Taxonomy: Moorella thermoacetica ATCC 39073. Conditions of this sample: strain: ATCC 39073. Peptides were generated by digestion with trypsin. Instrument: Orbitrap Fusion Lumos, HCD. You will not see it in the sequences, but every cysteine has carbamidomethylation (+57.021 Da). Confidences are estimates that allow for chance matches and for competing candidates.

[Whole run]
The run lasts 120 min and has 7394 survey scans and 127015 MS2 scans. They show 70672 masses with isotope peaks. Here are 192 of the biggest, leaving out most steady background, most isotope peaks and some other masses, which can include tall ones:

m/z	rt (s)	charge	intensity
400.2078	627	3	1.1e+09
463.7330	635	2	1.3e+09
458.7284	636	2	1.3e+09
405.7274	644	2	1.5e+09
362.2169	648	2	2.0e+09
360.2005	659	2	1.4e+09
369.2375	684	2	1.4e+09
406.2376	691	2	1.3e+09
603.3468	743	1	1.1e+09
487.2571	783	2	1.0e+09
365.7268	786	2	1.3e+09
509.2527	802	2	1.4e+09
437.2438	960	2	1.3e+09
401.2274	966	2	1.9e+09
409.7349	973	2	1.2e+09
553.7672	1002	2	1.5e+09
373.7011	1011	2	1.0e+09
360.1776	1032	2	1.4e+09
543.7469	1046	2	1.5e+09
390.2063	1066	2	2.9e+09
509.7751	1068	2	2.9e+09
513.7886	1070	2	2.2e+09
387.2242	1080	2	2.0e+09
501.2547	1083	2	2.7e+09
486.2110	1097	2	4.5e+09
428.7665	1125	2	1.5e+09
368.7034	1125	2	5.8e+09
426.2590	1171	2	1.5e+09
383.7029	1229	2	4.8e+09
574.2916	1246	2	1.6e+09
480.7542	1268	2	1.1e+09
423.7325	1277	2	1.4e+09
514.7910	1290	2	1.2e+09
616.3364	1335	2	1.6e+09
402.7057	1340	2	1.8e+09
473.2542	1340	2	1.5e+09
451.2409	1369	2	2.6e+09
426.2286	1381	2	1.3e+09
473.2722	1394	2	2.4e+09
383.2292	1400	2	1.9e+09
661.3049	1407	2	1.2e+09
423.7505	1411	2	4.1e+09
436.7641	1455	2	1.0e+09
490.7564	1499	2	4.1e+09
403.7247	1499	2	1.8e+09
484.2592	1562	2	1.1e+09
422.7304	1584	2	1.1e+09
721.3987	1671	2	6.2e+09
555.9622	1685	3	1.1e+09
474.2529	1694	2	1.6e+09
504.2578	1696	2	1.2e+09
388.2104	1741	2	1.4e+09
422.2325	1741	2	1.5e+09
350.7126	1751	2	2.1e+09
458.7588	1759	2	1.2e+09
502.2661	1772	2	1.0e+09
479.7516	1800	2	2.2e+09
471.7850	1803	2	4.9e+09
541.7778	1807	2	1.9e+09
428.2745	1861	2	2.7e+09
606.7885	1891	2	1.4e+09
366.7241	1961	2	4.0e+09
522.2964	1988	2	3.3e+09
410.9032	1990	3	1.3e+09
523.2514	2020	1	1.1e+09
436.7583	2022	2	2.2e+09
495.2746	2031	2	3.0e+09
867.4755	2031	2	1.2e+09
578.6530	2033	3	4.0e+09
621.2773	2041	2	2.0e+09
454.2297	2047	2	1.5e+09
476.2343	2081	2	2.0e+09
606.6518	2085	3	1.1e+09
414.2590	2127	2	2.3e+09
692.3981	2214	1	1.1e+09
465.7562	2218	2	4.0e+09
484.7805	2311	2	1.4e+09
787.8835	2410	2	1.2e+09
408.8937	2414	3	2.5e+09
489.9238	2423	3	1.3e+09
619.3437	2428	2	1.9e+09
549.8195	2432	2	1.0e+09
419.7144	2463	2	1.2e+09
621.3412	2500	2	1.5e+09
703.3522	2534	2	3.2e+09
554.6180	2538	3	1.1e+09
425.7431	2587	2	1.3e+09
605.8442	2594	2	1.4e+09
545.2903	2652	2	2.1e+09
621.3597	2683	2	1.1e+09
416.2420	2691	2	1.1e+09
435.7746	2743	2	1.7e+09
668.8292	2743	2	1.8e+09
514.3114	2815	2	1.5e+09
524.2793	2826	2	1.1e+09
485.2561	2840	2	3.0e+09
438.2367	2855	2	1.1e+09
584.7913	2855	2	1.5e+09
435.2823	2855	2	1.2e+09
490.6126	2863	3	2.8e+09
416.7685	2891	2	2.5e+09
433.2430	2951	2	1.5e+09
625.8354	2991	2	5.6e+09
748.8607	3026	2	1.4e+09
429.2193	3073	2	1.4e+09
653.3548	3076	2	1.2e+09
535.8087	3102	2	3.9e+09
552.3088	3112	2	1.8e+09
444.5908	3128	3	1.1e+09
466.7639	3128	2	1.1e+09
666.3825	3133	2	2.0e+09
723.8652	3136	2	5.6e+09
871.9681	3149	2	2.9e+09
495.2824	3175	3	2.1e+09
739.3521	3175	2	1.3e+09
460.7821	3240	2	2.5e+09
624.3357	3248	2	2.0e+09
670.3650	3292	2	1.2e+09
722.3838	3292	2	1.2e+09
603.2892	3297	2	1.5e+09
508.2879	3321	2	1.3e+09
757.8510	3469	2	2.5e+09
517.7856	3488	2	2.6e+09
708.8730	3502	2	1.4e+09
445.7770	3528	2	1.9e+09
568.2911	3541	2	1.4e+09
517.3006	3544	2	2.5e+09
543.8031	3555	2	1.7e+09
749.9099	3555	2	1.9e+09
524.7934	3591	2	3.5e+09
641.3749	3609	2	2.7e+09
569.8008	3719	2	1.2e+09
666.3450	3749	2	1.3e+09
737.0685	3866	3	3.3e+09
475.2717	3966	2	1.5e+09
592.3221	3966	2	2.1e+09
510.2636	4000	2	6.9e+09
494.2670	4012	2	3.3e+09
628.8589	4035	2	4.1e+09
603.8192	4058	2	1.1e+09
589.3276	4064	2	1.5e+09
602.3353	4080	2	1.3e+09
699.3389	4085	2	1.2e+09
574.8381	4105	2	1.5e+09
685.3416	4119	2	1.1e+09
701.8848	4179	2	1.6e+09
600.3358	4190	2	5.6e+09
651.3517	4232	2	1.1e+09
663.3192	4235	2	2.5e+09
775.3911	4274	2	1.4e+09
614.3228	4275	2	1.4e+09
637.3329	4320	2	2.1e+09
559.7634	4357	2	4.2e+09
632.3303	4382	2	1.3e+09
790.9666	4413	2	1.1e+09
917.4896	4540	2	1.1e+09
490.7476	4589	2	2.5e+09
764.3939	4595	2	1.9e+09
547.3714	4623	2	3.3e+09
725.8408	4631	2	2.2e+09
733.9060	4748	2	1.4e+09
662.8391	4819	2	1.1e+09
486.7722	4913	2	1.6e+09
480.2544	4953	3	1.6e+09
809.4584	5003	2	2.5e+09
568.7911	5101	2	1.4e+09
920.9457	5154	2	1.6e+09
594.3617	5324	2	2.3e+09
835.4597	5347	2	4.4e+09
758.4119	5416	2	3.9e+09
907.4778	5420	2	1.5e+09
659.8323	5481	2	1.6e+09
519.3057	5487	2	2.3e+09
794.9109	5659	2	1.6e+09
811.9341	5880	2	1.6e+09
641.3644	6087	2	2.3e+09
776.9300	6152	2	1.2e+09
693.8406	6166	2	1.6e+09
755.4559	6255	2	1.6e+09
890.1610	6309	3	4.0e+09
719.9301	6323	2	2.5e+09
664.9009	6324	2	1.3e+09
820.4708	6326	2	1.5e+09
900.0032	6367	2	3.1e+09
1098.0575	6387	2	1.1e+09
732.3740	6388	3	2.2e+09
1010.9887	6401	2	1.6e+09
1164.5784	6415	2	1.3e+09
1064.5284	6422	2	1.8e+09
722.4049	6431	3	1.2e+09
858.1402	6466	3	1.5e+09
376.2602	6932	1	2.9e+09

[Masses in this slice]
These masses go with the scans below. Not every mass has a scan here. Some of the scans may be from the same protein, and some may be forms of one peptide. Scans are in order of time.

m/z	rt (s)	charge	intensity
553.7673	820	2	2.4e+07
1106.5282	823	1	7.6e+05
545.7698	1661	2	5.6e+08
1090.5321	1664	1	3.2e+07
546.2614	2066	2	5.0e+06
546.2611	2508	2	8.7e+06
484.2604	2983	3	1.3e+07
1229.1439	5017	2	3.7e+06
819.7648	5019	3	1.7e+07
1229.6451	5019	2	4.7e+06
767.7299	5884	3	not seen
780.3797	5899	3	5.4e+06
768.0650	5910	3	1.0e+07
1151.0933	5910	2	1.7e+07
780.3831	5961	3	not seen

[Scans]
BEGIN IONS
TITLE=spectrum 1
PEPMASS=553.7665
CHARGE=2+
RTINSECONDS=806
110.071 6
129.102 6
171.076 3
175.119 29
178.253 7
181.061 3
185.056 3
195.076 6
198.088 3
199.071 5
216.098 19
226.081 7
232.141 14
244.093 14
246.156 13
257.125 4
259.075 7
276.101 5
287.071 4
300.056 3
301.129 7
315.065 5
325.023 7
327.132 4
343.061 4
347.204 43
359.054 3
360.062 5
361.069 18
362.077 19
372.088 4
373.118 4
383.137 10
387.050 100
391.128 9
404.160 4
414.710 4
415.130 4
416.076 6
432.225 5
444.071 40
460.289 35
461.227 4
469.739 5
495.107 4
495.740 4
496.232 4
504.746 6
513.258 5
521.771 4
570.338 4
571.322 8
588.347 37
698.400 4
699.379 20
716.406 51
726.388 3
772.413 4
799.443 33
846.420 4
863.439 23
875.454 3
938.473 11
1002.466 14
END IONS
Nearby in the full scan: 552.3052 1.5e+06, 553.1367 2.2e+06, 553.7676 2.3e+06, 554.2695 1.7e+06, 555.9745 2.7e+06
Top hit: NEM[+15.9949]QQITAR
Confidence: near certain
From: 4-hydroxy-3-methylbut-2-enyl diphosphate reductase (ispH, Q2RIU7)
Fragment assignments:
- y1, 175.119
- a2, 216.098
- b2-H2O, 226.081
- b2, 244.093
- y2, 246.156
- internal-QQ, 257.125
- internal-M[+15.9949]Q, 276.101
- b3-CH4SO, 327.132
- y3, 347.204
- b3-H2O, 373.118
- b3, 391.128
- internal-M[+15.9949]QQ, 404.160
- y7^2+, 432.225
- y4, 460.289
- parent-CH4SO^2+, 521.771
- y5-H2O, 570.338
- y5-NH3, 571.322
- y5, 588.347
- y6-H2O, 698.400
- y6-NH3, 699.379
- y6, 716.406
- y7-CH4SO, 799.443
- y7-NH3, 846.420
- y7, 863.439

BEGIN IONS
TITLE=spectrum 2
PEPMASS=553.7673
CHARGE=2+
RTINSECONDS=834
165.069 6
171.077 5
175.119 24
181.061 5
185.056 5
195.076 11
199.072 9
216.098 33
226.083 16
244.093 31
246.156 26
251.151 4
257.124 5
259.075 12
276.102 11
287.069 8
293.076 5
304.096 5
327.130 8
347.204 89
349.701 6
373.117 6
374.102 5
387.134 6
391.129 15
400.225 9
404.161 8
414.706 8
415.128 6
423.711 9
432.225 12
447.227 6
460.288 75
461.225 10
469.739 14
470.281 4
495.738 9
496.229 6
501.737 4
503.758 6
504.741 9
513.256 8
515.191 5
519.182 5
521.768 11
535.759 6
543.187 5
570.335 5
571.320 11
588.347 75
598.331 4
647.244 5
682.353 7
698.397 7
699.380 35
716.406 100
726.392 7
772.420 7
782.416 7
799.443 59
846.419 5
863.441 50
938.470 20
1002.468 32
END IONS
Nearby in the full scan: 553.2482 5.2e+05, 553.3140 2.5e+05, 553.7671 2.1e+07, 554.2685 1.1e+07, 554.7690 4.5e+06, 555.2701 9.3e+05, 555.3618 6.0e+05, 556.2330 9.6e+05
Same precursor as scan 1 and at about the same time. Recurring here: scan 1's y1, y2, y3, y4, y5, y6, y7 and y7^2+.
Top hit: NEM[+15.9949]QQITAR
Confidence: near certain
From: 4-hydroxy-3-methylbut-2-enyl diphosphate reductase (ispH, Q2RIU7)
Fragment assignments:
- y1, 175.119
- a2, 216.098
- b2-H2O, 226.083
- b2, 244.093
- y2, 246.156
- internal-QQ, 257.124
- internal-M[+15.9949]Q, 276.102
- b3-CH4SO, 327.130
- y3, 347.204
- y6-H2O^2+, 349.701
- b3-H2O, 373.117
- b3-NH3, 374.102
- b3, 391.129
- y7-CH4SO^2+, 400.225
- internal-M[+15.9949]QQ, 404.161
- y7-NH3^2+, 423.711
- y7^2+, 432.225
- y4, 460.288
- b4, 519.182
- parent-CH4SO^2+, 521.768
- y5-H2O, 570.335
- y5-NH3, 571.320
- y5, 588.347
- b5, 647.244
- y6-H2O, 698.397
- y6-NH3, 699.380
- y6, 716.406
- y7-CH4SO, 799.443
- y7-NH3, 846.419
- y7, 863.441

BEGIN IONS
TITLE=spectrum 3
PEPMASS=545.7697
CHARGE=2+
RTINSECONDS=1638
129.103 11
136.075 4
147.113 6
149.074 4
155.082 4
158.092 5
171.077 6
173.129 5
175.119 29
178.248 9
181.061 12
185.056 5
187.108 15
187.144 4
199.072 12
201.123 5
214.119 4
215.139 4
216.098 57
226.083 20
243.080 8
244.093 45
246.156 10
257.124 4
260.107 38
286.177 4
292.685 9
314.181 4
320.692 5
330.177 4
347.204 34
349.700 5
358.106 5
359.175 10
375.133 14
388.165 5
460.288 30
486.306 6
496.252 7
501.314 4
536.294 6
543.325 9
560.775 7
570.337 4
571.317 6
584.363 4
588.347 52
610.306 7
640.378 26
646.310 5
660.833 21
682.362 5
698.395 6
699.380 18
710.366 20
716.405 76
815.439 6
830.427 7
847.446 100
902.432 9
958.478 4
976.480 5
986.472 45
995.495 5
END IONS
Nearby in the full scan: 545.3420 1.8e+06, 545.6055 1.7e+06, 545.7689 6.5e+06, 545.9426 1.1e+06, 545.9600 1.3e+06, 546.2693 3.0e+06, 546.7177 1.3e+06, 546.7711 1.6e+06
Against scan 1, the neutral mass is about 15.99 Da lighter. The peaks in common include scan 1's b2, y1, y2, y3, y4, y5 and y6. Shifted by that mass: that scan's b3 to 375.133, y7 to 847.446.
Top hit: NEMQQITAR
Confidence: near certain
From: 4-hydroxy-3-methylbut-2-enyl diphosphate reductase (ispH, Q2RIU7)
Fragment assignments:
- y1-NH3, 158.092
- y1, 175.119
- internal-IT-CO, 187.144
- internal-IT, 215.139
- a2, 216.098
- b2-H2O, 226.083
- b2, 244.093
- y2, 246.156
- internal-QQ, 257.124
- internal-MQ, 260.107
- internal-ITA, 286.177
- y3-NH3, 330.177
- y3, 347.204
- y6-H2O^2+, 349.700
- b3-NH3, 358.106
- b3, 375.133
- internal-MQQ, 388.165
- y4, 460.288
- y5-H2O, 570.337
- y5-NH3, 571.317
- y5, 588.347
- y6-H2O, 698.395
- y6-NH3, 699.380
- y6, 716.405
- y7-NH3, 830.427
- y7, 847.446
- y8-H2O, 958.478
- y8, 976.480

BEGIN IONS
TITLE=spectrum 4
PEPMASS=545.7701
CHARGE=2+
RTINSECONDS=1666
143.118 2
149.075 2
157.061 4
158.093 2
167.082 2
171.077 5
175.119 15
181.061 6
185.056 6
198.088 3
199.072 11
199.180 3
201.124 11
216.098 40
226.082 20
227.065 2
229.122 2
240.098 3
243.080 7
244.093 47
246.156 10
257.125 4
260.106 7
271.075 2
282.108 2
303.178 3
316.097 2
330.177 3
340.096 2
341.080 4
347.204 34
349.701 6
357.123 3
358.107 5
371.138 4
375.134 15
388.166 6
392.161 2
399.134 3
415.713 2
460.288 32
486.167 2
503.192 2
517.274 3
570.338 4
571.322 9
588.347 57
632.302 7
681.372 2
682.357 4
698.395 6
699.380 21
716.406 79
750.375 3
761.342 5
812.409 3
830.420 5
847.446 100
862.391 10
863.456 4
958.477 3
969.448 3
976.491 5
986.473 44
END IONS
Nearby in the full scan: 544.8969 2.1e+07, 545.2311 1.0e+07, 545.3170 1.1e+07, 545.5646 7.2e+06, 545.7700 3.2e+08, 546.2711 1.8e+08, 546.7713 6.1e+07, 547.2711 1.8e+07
Same precursor as scan 3 and at about the same time. Recurring here: scan 3's y1, y2, y3, y4, y5, y6, y7 and y8.
Top hit: NEMQQITAR
Confidence: near certain
From: 4-hydroxy-3-methylbut-2-enyl diphosphate reductase (ispH, Q2RIU7)
Fragment assignments:
- y1-NH3, 158.093
- y1, 175.119
- a2, 216.098
- b2-H2O, 226.082
- b2-NH3, 227.065
- b2, 244.093
- y2, 246.156
- internal-QQ, 257.125
- internal-MQ, 260.106
- y3-NH3, 330.177
- y3, 347.204
- y6-H2O^2+, 349.701
- b3-H2O, 357.123
- b3-NH3, 358.107
- b3, 375.134
- internal-MQQ, 388.166
- y7-NH3^2+, 415.713
- y4, 460.288
- b4-NH3, 486.167
- b4, 503.192
- y5-H2O, 570.338
- y5-NH3, 571.322
- y5, 588.347
- y6-H2O, 698.395
- y6-NH3, 699.380
- y6, 716.406
- y7-NH3, 830.420
- y7, 847.446
- y8-H2O, 958.477
- y8, 976.491
Probably co-isolated: DLTEDEVNR (2+), giving y4 517.274, y5 632.302, y6 761.342, y7 862.391

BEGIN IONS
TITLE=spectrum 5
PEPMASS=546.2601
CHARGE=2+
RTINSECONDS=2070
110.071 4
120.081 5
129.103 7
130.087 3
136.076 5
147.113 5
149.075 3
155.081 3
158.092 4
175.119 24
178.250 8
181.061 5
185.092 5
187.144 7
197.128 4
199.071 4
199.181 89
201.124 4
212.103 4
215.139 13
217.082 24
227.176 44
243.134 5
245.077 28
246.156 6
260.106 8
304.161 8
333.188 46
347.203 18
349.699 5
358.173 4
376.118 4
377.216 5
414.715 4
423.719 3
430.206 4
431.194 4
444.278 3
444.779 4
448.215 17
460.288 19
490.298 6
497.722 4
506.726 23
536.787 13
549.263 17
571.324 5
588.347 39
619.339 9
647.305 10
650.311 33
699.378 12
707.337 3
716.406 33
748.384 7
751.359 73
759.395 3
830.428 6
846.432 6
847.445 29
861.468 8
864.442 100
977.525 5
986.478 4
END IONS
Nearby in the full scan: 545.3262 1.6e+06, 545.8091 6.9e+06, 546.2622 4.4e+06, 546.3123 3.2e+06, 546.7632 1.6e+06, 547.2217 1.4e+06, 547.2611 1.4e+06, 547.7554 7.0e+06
Relative to scan 4, the neutral mass is about 0.98 Da heavier. Shared peaks include that scan's y1, y2, y3, y4, y5, y6 and y7. Shifted by that mass: that scan's b2 to 245.077, b3 to 376.118.
Top hit: N[+0.9840]EMQQITAR
Confidence: near certain
From: 4-hydroxy-3-methylbut-2-enyl diphosphate reductase (ispH, Q2RIU7)
Fragment assignments:
- y1-NH3, 158.092
- y1, 175.119
- a2, 217.082
- b2, 245.077
- y2, 246.156
- y3, 347.203
- y6-H2O^2+, 349.699
- b3, 376.118
- y4, 460.288
- y5-NH3, 571.324
- y5, 588.347
- y6-NH3, 699.378
- y6, 716.406
- y7, 847.445

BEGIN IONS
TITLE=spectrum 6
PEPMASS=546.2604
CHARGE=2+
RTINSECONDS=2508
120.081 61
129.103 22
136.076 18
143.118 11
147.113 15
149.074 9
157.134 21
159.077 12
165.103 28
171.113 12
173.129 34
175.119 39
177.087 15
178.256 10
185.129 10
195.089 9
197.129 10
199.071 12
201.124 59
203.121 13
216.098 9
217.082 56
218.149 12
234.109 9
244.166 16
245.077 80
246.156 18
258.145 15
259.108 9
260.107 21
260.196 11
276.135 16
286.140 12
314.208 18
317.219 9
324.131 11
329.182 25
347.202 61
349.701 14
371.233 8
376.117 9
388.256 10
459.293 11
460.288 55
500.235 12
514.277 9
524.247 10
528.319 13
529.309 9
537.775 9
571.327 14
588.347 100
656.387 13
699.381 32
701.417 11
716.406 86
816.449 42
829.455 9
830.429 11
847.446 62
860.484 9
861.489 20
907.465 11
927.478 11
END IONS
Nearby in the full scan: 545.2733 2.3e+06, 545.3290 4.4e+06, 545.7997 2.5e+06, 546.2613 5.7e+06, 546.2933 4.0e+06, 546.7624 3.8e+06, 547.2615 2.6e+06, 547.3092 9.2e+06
Same precursor as scan 5, but 7 min later. The peaks in common include scan 5's b3, y1, y2, y3, y4, y5, y6 and y7.
Top hit: N[+0.9840]EMQQITAR
Confidence: near certain
From: 4-hydroxy-3-methylbut-2-enyl diphosphate reductase (ispH, Q2RIU7)
Fragment assignments:
- y1, 175.119
- a2, 217.082
- b2, 245.077
- y2, 246.156
- internal-MQ, 260.107
- y3, 347.202
- y6-H2O^2+, 349.701
- b3, 376.117
- y4, 460.288
- y5, 588.347
- y6-NH3, 699.381
- y6, 716.406
- y7, 847.446

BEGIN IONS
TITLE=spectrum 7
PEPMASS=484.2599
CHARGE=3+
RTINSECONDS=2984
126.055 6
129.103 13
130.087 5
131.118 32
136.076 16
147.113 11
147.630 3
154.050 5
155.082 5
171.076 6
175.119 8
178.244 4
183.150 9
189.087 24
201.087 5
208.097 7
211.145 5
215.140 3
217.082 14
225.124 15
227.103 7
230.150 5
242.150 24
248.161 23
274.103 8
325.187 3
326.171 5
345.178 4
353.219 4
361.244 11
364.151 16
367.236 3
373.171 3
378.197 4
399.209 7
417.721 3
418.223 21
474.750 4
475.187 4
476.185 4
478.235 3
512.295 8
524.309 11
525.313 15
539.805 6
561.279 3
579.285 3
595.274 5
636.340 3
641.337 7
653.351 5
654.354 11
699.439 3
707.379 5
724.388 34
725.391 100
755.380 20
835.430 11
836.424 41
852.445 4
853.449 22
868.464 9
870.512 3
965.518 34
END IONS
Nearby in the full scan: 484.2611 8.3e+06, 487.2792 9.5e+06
Top hit: SEGVIPLNELSHR
Confidence: near certain
From: 4-hydroxy-3-methylbut-2-enyl diphosphate reductase (ispH, Q2RIU7)
Fragment assignments:
- y1, 175.119
- a2, 189.087
- b2, 217.082
- b3, 274.103
- internal-PLN, 325.187
- a4, 345.178
- internal-GVIP, 367.236
- b4, 373.171
- y6^2+, 378.197
- y3, 399.209
- y8-NH3^2+, 474.750
- y4, 512.295
- y9^2+, 539.805
- y5, 641.337
- y6, 755.380
- y7, 868.464
- y8, 965.518

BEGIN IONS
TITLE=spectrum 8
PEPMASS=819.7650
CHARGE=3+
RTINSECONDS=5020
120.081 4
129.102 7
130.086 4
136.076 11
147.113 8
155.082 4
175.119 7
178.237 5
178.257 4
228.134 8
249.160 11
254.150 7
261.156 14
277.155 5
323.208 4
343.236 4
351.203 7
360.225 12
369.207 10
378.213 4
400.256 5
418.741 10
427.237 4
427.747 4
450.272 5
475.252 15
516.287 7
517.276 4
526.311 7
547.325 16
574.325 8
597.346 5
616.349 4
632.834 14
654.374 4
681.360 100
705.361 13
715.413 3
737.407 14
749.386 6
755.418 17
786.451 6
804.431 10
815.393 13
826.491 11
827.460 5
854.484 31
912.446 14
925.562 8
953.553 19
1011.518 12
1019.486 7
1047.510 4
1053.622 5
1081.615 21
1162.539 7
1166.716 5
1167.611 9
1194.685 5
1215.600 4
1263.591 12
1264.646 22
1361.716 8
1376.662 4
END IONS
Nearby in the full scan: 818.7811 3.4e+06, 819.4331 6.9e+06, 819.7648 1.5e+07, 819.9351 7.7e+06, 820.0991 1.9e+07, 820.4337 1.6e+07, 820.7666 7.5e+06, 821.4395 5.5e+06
Top hit: RGNVVAGTVVQITDNEVMVDVGGK
Confidence: near certain
From: 4-hydroxy-3-methylbut-2-enyl diphosphate reductase (ispH, Q2RIU7)
Fragment assignments:
- y1-H2O, 129.102
- y1-NH3, 130.086
- y1, 147.113
- internal-VQ, 228.134
- y3, 261.156
- y4, 360.225
- b8-H2O^2+, 369.207
- b8^2+, 378.213
- b9-H2O^2+, 418.741
- b4, 427.237
- b9^2+, 427.747
- y5, 475.252
- b5, 526.311
- y6, 574.325
- b6, 597.346
- b7, 654.374
- y7, 705.361
- b8-H2O, 737.407
- b8, 755.418
- y8, 804.431
- a9, 826.491
- b9, 854.484
- a10, 925.562
- b10, 953.553
- y10, 1047.510
- a11, 1053.622
- b11, 1081.615
- y11, 1162.539
- b12, 1194.685
- y12, 1263.591
- y13, 1376.662
Probably co-isolated: YLPPGVVYSDFGPVK (2+), giving b2 277.155, y3 343.236, y4 400.256, y5 547.325, y7 749.386, y8 912.446, y9 1011.518, y11 1167.611, y13 1361.716

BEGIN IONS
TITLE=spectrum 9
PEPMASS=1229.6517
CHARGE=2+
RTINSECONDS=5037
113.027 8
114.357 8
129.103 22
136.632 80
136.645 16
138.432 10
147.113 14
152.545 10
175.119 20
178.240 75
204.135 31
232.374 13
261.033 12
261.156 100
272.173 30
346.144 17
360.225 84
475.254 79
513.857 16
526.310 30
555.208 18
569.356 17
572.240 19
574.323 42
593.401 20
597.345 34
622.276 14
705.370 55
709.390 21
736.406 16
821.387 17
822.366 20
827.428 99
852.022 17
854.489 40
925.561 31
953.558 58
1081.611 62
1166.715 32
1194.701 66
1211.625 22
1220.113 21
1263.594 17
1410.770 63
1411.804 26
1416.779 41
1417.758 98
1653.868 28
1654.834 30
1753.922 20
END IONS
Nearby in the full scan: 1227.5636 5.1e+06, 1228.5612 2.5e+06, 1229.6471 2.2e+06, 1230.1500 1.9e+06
Top hit: RGNVVAGTVVQITDNEVMVDVGGK with an M+1 precursor
Confidence: near certain
From: 4-hydroxy-3-methylbut-2-enyl diphosphate reductase (ispH, Q2RIU7)
Fragment assignments:
- y1-H2O, 129.103
- y1, 147.113
- y2, 204.135
- y3, 261.156
- internal-MVD, 346.144
- y4, 360.225
- y5, 475.254
- b5, 526.310
- a6, 569.356
- y6, 574.323
- b6, 597.345
- y7, 705.370
- b16^2+, 827.428
- b9, 854.489
- a10, 925.561
- b10, 953.558
- b11, 1081.611
- b12, 1194.701
- y12, 1263.594
- b14, 1410.770
- b16, 1653.868

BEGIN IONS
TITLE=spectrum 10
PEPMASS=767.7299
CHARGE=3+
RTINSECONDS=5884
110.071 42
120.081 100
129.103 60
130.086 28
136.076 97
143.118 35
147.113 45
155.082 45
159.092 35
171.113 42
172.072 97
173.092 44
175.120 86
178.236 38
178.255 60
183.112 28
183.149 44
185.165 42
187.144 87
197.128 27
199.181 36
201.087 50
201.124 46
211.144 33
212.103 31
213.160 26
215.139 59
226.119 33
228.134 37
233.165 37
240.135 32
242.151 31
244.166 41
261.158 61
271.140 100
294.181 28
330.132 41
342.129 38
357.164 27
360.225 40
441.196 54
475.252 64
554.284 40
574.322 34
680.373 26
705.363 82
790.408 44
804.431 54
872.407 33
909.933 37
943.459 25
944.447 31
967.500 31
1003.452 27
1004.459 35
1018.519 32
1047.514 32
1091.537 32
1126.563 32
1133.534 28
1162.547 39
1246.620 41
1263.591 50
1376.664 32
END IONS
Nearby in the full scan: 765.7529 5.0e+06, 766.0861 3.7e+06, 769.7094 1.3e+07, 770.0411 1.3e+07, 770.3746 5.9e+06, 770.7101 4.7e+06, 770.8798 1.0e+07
Relative to scan 8, the neutral mass is about 156.11 Da lighter. Shared peaks include scan 8's y5, y6, y7, y8, y10, y11, y12 and y13. Shifted by that mass: that scan's b4 to 271.140 (b3 here).
Top hit: GNVVAGTVVQITDNEVMVDVGGK
Confidence: near certain
From: 4-hydroxy-3-methylbut-2-enyl diphosphate reductase (ispH, Q2RIU7)
Fragment assignments:
- y1-H2O, 129.103
- y1-NH3, 130.086
- y1, 147.113
- b2, 172.072
- internal-VAG, 228.134
- y3, 261.158
- b3, 271.140
- y4, 360.225
- y5, 475.252
- y6, 574.322
- b8-H2O, 680.373
- y7, 705.363
- y8, 804.431
- y10, 1047.514
- y11, 1162.547
- y12, 1263.591
- y13, 1376.664

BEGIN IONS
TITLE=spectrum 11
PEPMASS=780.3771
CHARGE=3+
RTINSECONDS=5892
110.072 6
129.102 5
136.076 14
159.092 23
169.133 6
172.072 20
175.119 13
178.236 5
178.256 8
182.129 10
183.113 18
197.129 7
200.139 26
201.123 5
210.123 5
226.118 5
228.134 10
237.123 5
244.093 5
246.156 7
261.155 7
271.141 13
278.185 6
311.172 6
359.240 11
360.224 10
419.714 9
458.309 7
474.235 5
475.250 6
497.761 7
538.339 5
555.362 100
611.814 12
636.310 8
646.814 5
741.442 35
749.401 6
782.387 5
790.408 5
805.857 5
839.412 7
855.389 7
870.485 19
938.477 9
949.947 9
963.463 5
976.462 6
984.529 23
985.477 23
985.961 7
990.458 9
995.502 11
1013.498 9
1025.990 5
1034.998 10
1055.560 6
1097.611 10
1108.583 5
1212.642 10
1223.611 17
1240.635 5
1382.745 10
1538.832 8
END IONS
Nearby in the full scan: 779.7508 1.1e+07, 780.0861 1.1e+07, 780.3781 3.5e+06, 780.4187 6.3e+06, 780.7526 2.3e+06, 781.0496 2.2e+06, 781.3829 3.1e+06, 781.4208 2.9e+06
Top hit: GNVVAGTVVQITDNEVMVDVGGK, carrying a calcium ion in place of two protons (+37.947 Da) at an undetermined site
Confidence: toss-up
From: 4-hydroxy-3-methylbut-2-enyl diphosphate reductase (ispH, Q2RIU7), if the peptide is right
Fragment assignments:
- y1-H2O, 129.102
- b2, 172.072
- y3, 261.155
- b3, 271.141
- y4, 360.224
- y5, 475.250
- y18^2+, 949.947
- y19-H2O^2+, 976.462
- y20-H2O^2+, 1025.990
- y20^2+, 1034.998

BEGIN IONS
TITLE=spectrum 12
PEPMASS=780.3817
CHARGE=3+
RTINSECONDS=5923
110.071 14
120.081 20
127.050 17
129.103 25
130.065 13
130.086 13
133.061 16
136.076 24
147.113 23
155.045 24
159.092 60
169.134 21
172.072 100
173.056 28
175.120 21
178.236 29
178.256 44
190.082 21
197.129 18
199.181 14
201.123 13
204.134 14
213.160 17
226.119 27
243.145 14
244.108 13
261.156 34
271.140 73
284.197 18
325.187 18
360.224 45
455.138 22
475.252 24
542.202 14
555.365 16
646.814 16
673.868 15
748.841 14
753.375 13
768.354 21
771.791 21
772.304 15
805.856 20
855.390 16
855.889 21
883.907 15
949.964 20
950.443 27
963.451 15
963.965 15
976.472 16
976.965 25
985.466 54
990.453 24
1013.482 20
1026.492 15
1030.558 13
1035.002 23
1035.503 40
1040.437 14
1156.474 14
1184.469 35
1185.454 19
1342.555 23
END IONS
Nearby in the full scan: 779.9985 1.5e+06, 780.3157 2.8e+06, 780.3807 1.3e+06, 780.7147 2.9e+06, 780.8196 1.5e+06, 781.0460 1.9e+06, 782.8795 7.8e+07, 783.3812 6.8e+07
Top hit: GNVVAGTVVQITDNEVMVDVGGK and a potassium ion in place of a proton (+37.956 Da), position not fixed by the fragments
Confidence: toss-up
From: 4-hydroxy-3-methylbut-2-enyl diphosphate reductase (ispH, Q2RIU7), if the peptide is right
Fragment assignments:
- y1-H2O, 129.103
- y1-NH3, 130.086
- y1, 147.113
- b2-NH3, 155.045
- b2, 172.072
- y2, 204.134
- a3, 243.145
- y3, 261.156
- b3, 271.140
- y4, 360.224
- y5, 475.252
- y19-H2O^2+, 976.472
- y19-H2O^2+ M+1, 976.965
- y19^2+, 985.466
- y20-NH3^2+, 1026.492
- y20^2+, 1035.002
- y20^2+ M+1, 1035.503

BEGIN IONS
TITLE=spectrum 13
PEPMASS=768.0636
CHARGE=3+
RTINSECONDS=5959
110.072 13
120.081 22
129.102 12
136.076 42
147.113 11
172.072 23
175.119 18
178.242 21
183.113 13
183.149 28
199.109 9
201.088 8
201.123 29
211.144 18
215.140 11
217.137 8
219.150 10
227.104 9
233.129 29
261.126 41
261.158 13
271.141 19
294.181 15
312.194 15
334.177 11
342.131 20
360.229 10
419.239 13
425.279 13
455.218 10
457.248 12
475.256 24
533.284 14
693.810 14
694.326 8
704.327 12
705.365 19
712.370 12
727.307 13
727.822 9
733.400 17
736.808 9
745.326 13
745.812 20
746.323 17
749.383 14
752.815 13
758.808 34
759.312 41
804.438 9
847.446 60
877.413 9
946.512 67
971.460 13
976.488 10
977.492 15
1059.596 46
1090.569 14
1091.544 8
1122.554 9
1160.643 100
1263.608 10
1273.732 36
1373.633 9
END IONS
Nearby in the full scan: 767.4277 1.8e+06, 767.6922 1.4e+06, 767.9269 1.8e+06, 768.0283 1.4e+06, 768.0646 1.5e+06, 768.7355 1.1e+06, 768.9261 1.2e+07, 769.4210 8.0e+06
Top hit: GNVVAGTVVQITDNEVMVDVGGK with an M+1 precursor
Confidence: very likely
From: 4-hydroxy-3-methylbut-2-enyl diphosphate reductase (ispH, Q2RIU7)
Fragment assignments:
- y1-H2O, 129.102
- y1, 147.113
- b2, 172.072
- y3, 261.158
- b3, 271.141
- y4, 360.229
- y5-H2O, 457.248
- y5, 475.256
- y7, 705.365
- y8, 804.438
- y12, 1263.608

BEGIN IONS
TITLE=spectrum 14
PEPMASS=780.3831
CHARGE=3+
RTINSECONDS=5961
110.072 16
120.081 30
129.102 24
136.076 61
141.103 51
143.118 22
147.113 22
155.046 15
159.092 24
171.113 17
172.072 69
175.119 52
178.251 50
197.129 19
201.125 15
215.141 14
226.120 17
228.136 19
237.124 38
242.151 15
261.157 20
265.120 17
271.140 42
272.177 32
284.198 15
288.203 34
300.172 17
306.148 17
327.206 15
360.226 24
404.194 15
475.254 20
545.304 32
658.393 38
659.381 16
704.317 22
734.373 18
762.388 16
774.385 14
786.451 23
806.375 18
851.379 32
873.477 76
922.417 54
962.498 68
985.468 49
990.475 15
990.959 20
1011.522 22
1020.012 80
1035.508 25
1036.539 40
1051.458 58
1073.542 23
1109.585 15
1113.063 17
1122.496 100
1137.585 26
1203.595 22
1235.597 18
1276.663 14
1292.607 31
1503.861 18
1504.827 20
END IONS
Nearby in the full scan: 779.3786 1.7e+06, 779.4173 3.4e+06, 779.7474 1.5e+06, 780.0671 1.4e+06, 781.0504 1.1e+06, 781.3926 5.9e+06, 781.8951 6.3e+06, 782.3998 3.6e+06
Top hit: GNVVAGTVVQITDNEVMVDVGGK with a potassium ion in place of a proton (+37.956 Da) (unlocalised)
Confidence: toss-up
From: 4-hydroxy-3-methylbut-2-enyl diphosphate reductase (ispH, Q2RIU7), if the peptide is right
Fragment assignments:
- y1-H2O, 129.102
- y1, 147.113
- b2-NH3, 155.046
- b2, 172.072
- y3, 261.157
- b3, 271.140
- y4, 360.226
- y5, 475.254
- parent-H2O^3+, 774.385
- y19^2+, 985.468
- b13, 1292.607

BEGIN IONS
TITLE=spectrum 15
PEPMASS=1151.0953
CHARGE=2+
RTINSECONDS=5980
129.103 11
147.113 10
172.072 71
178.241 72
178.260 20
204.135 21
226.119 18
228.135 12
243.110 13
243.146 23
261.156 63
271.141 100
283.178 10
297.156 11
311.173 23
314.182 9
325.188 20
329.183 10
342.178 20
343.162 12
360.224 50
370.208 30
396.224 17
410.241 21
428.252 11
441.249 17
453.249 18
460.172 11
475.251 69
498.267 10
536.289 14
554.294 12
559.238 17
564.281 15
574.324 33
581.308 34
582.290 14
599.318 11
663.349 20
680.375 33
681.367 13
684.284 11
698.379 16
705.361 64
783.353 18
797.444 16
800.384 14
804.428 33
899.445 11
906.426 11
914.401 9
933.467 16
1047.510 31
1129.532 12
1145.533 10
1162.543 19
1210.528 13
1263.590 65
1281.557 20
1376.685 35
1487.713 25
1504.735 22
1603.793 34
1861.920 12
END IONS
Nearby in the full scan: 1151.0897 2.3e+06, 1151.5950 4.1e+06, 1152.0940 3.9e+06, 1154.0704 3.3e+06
Same neutral mass as scan 10, in a different charge state, but 2 min later. The peaks in common include that scan's y5, y6, y7, y8, y10, y11, y12 and y13.
Top hit: GNVVAGTVVQITDNEVMVDVGGK
Confidence: near certain
From: 4-hydroxy-3-methylbut-2-enyl diphosphate reductase (ispH, Q2RIU7)
Fragment assignments:
- y1-H2O, 129.103
- y1, 147.113
- b2, 172.072
- y2, 204.135
- internal-VQ, 228.135
- a3, 243.146
- y3, 261.156
- b3, 271.141
- internal-VAGT, 329.183
- internal-NEV, 343.162
- y4, 360.224
- b4, 370.208
- internal-TVVQ, 428.252
- b5, 441.249
- internal-TDNE, 460.172
- y5, 475.251
- b6, 498.267
- y6, 574.324
- b7-H2O, 581.308
- b7-NH3, 582.290
- b7, 599.318
- b8-H2O, 680.375
- b8, 698.379
- y7, 705.361
- b9, 797.444
- y8, 804.428
- y9, 933.467
- y10, 1047.510
- y11, 1162.543
- y12, 1263.590
- y13, 1376.685
- y14-NH3, 1487.713
- y14, 1504.735
- y15, 1603.793

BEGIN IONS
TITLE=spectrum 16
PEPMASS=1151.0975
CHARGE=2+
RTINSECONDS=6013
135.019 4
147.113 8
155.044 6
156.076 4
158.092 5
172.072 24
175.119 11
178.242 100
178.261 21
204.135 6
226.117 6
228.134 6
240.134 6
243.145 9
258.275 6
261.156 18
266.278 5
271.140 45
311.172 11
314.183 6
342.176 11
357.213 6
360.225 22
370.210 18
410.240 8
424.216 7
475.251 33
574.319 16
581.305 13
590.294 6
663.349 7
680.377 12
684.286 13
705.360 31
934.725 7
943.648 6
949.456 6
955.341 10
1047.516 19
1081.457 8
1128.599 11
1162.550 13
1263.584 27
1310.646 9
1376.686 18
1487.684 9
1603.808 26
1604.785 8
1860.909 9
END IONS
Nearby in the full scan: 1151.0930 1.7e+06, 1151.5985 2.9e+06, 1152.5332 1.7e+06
The same precursor as scan 15. Recurring here: that scan's y5, y6, y7, y10, y11, y12, y13 and y15.
Top hit: GNVVAGTVVQITDNEVMVDVGGK
Confidence: near certain
From: 4-hydroxy-3-methylbut-2-enyl diphosphate reductase (ispH, Q2RIU7)
Fragment assignments:
- y1, 147.113
- b2-NH3, 155.044
- b2, 172.072
- y2, 204.135
- internal-VQ, 228.134
- a3, 243.145
- y3, 261.156
- b3, 271.140
- internal-GTVV, 357.213
- y4, 360.225
- b4, 370.210
- b5-NH3, 424.216
- y5, 475.251
- y6, 574.319
- b7-H2O, 581.305
- b8-H2O, 680.377
- y7, 705.360
- y10, 1047.516
- y11, 1162.550
- y12, 1263.584
- y13, 1376.686
- y14-NH3, 1487.684
- y15, 1603.808

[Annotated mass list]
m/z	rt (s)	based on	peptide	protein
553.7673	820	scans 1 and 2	NEM[+15.9949]QQITAR	ispH
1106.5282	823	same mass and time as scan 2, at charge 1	NEM[+15.9949]QQITAR	ispH
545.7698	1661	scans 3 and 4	NEMQQITAR	ispH
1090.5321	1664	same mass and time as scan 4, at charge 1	NEMQQITAR	ispH
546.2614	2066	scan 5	N[+0.9840]EMQQITAR	ispH
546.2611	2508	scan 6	N[+0.9840]EMQQITAR	ispH
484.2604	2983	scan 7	SEGVIPLNELSHR	ispH
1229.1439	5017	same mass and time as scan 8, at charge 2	RGNVVAGTVVQITDNEVMVDVGGK	ispH
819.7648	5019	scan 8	RGNVVAGTVVQITDNEVMVDVGGK	ispH
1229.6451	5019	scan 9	RGNVVAGTVVQITDNEVMVDVGGK with an M+1 precursor	ispH
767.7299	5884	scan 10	GNVVAGTVVQITDNEVMVDVGGK	ispH
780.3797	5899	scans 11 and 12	GNVVAGTVVQITDNEVMVDVGGK plus a potassium ion in place of a proton (+37.956 Da), site not determined (only a guess)	ispH, if the peptide is right
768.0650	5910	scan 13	GNVVAGTVVQITDNEVMVDVGGK with an M+1 precursor	ispH
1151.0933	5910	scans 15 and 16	GNVVAGTVVQITDNEVMVDVGGK	ispH
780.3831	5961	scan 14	GNVVAGTVVQITDNEVMVDVGGK plus a potassium ion in place of a proton (+37.956 Da), site not determined (only a guess)	ispH, if the peptide is right

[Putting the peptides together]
- Scans 1, 2, 3, 4, 5, 6, 7, 8, 9, 10, 13, 15 and 16: 4 peptides of 4-hydroxy-3-methylbut-2-enyl diphosphate reductase (ispH, Q2RIU7). These scans cover residues 350-358 and 364-400 of its 736 residues. Scans 11, 12 and 14 may belong here too.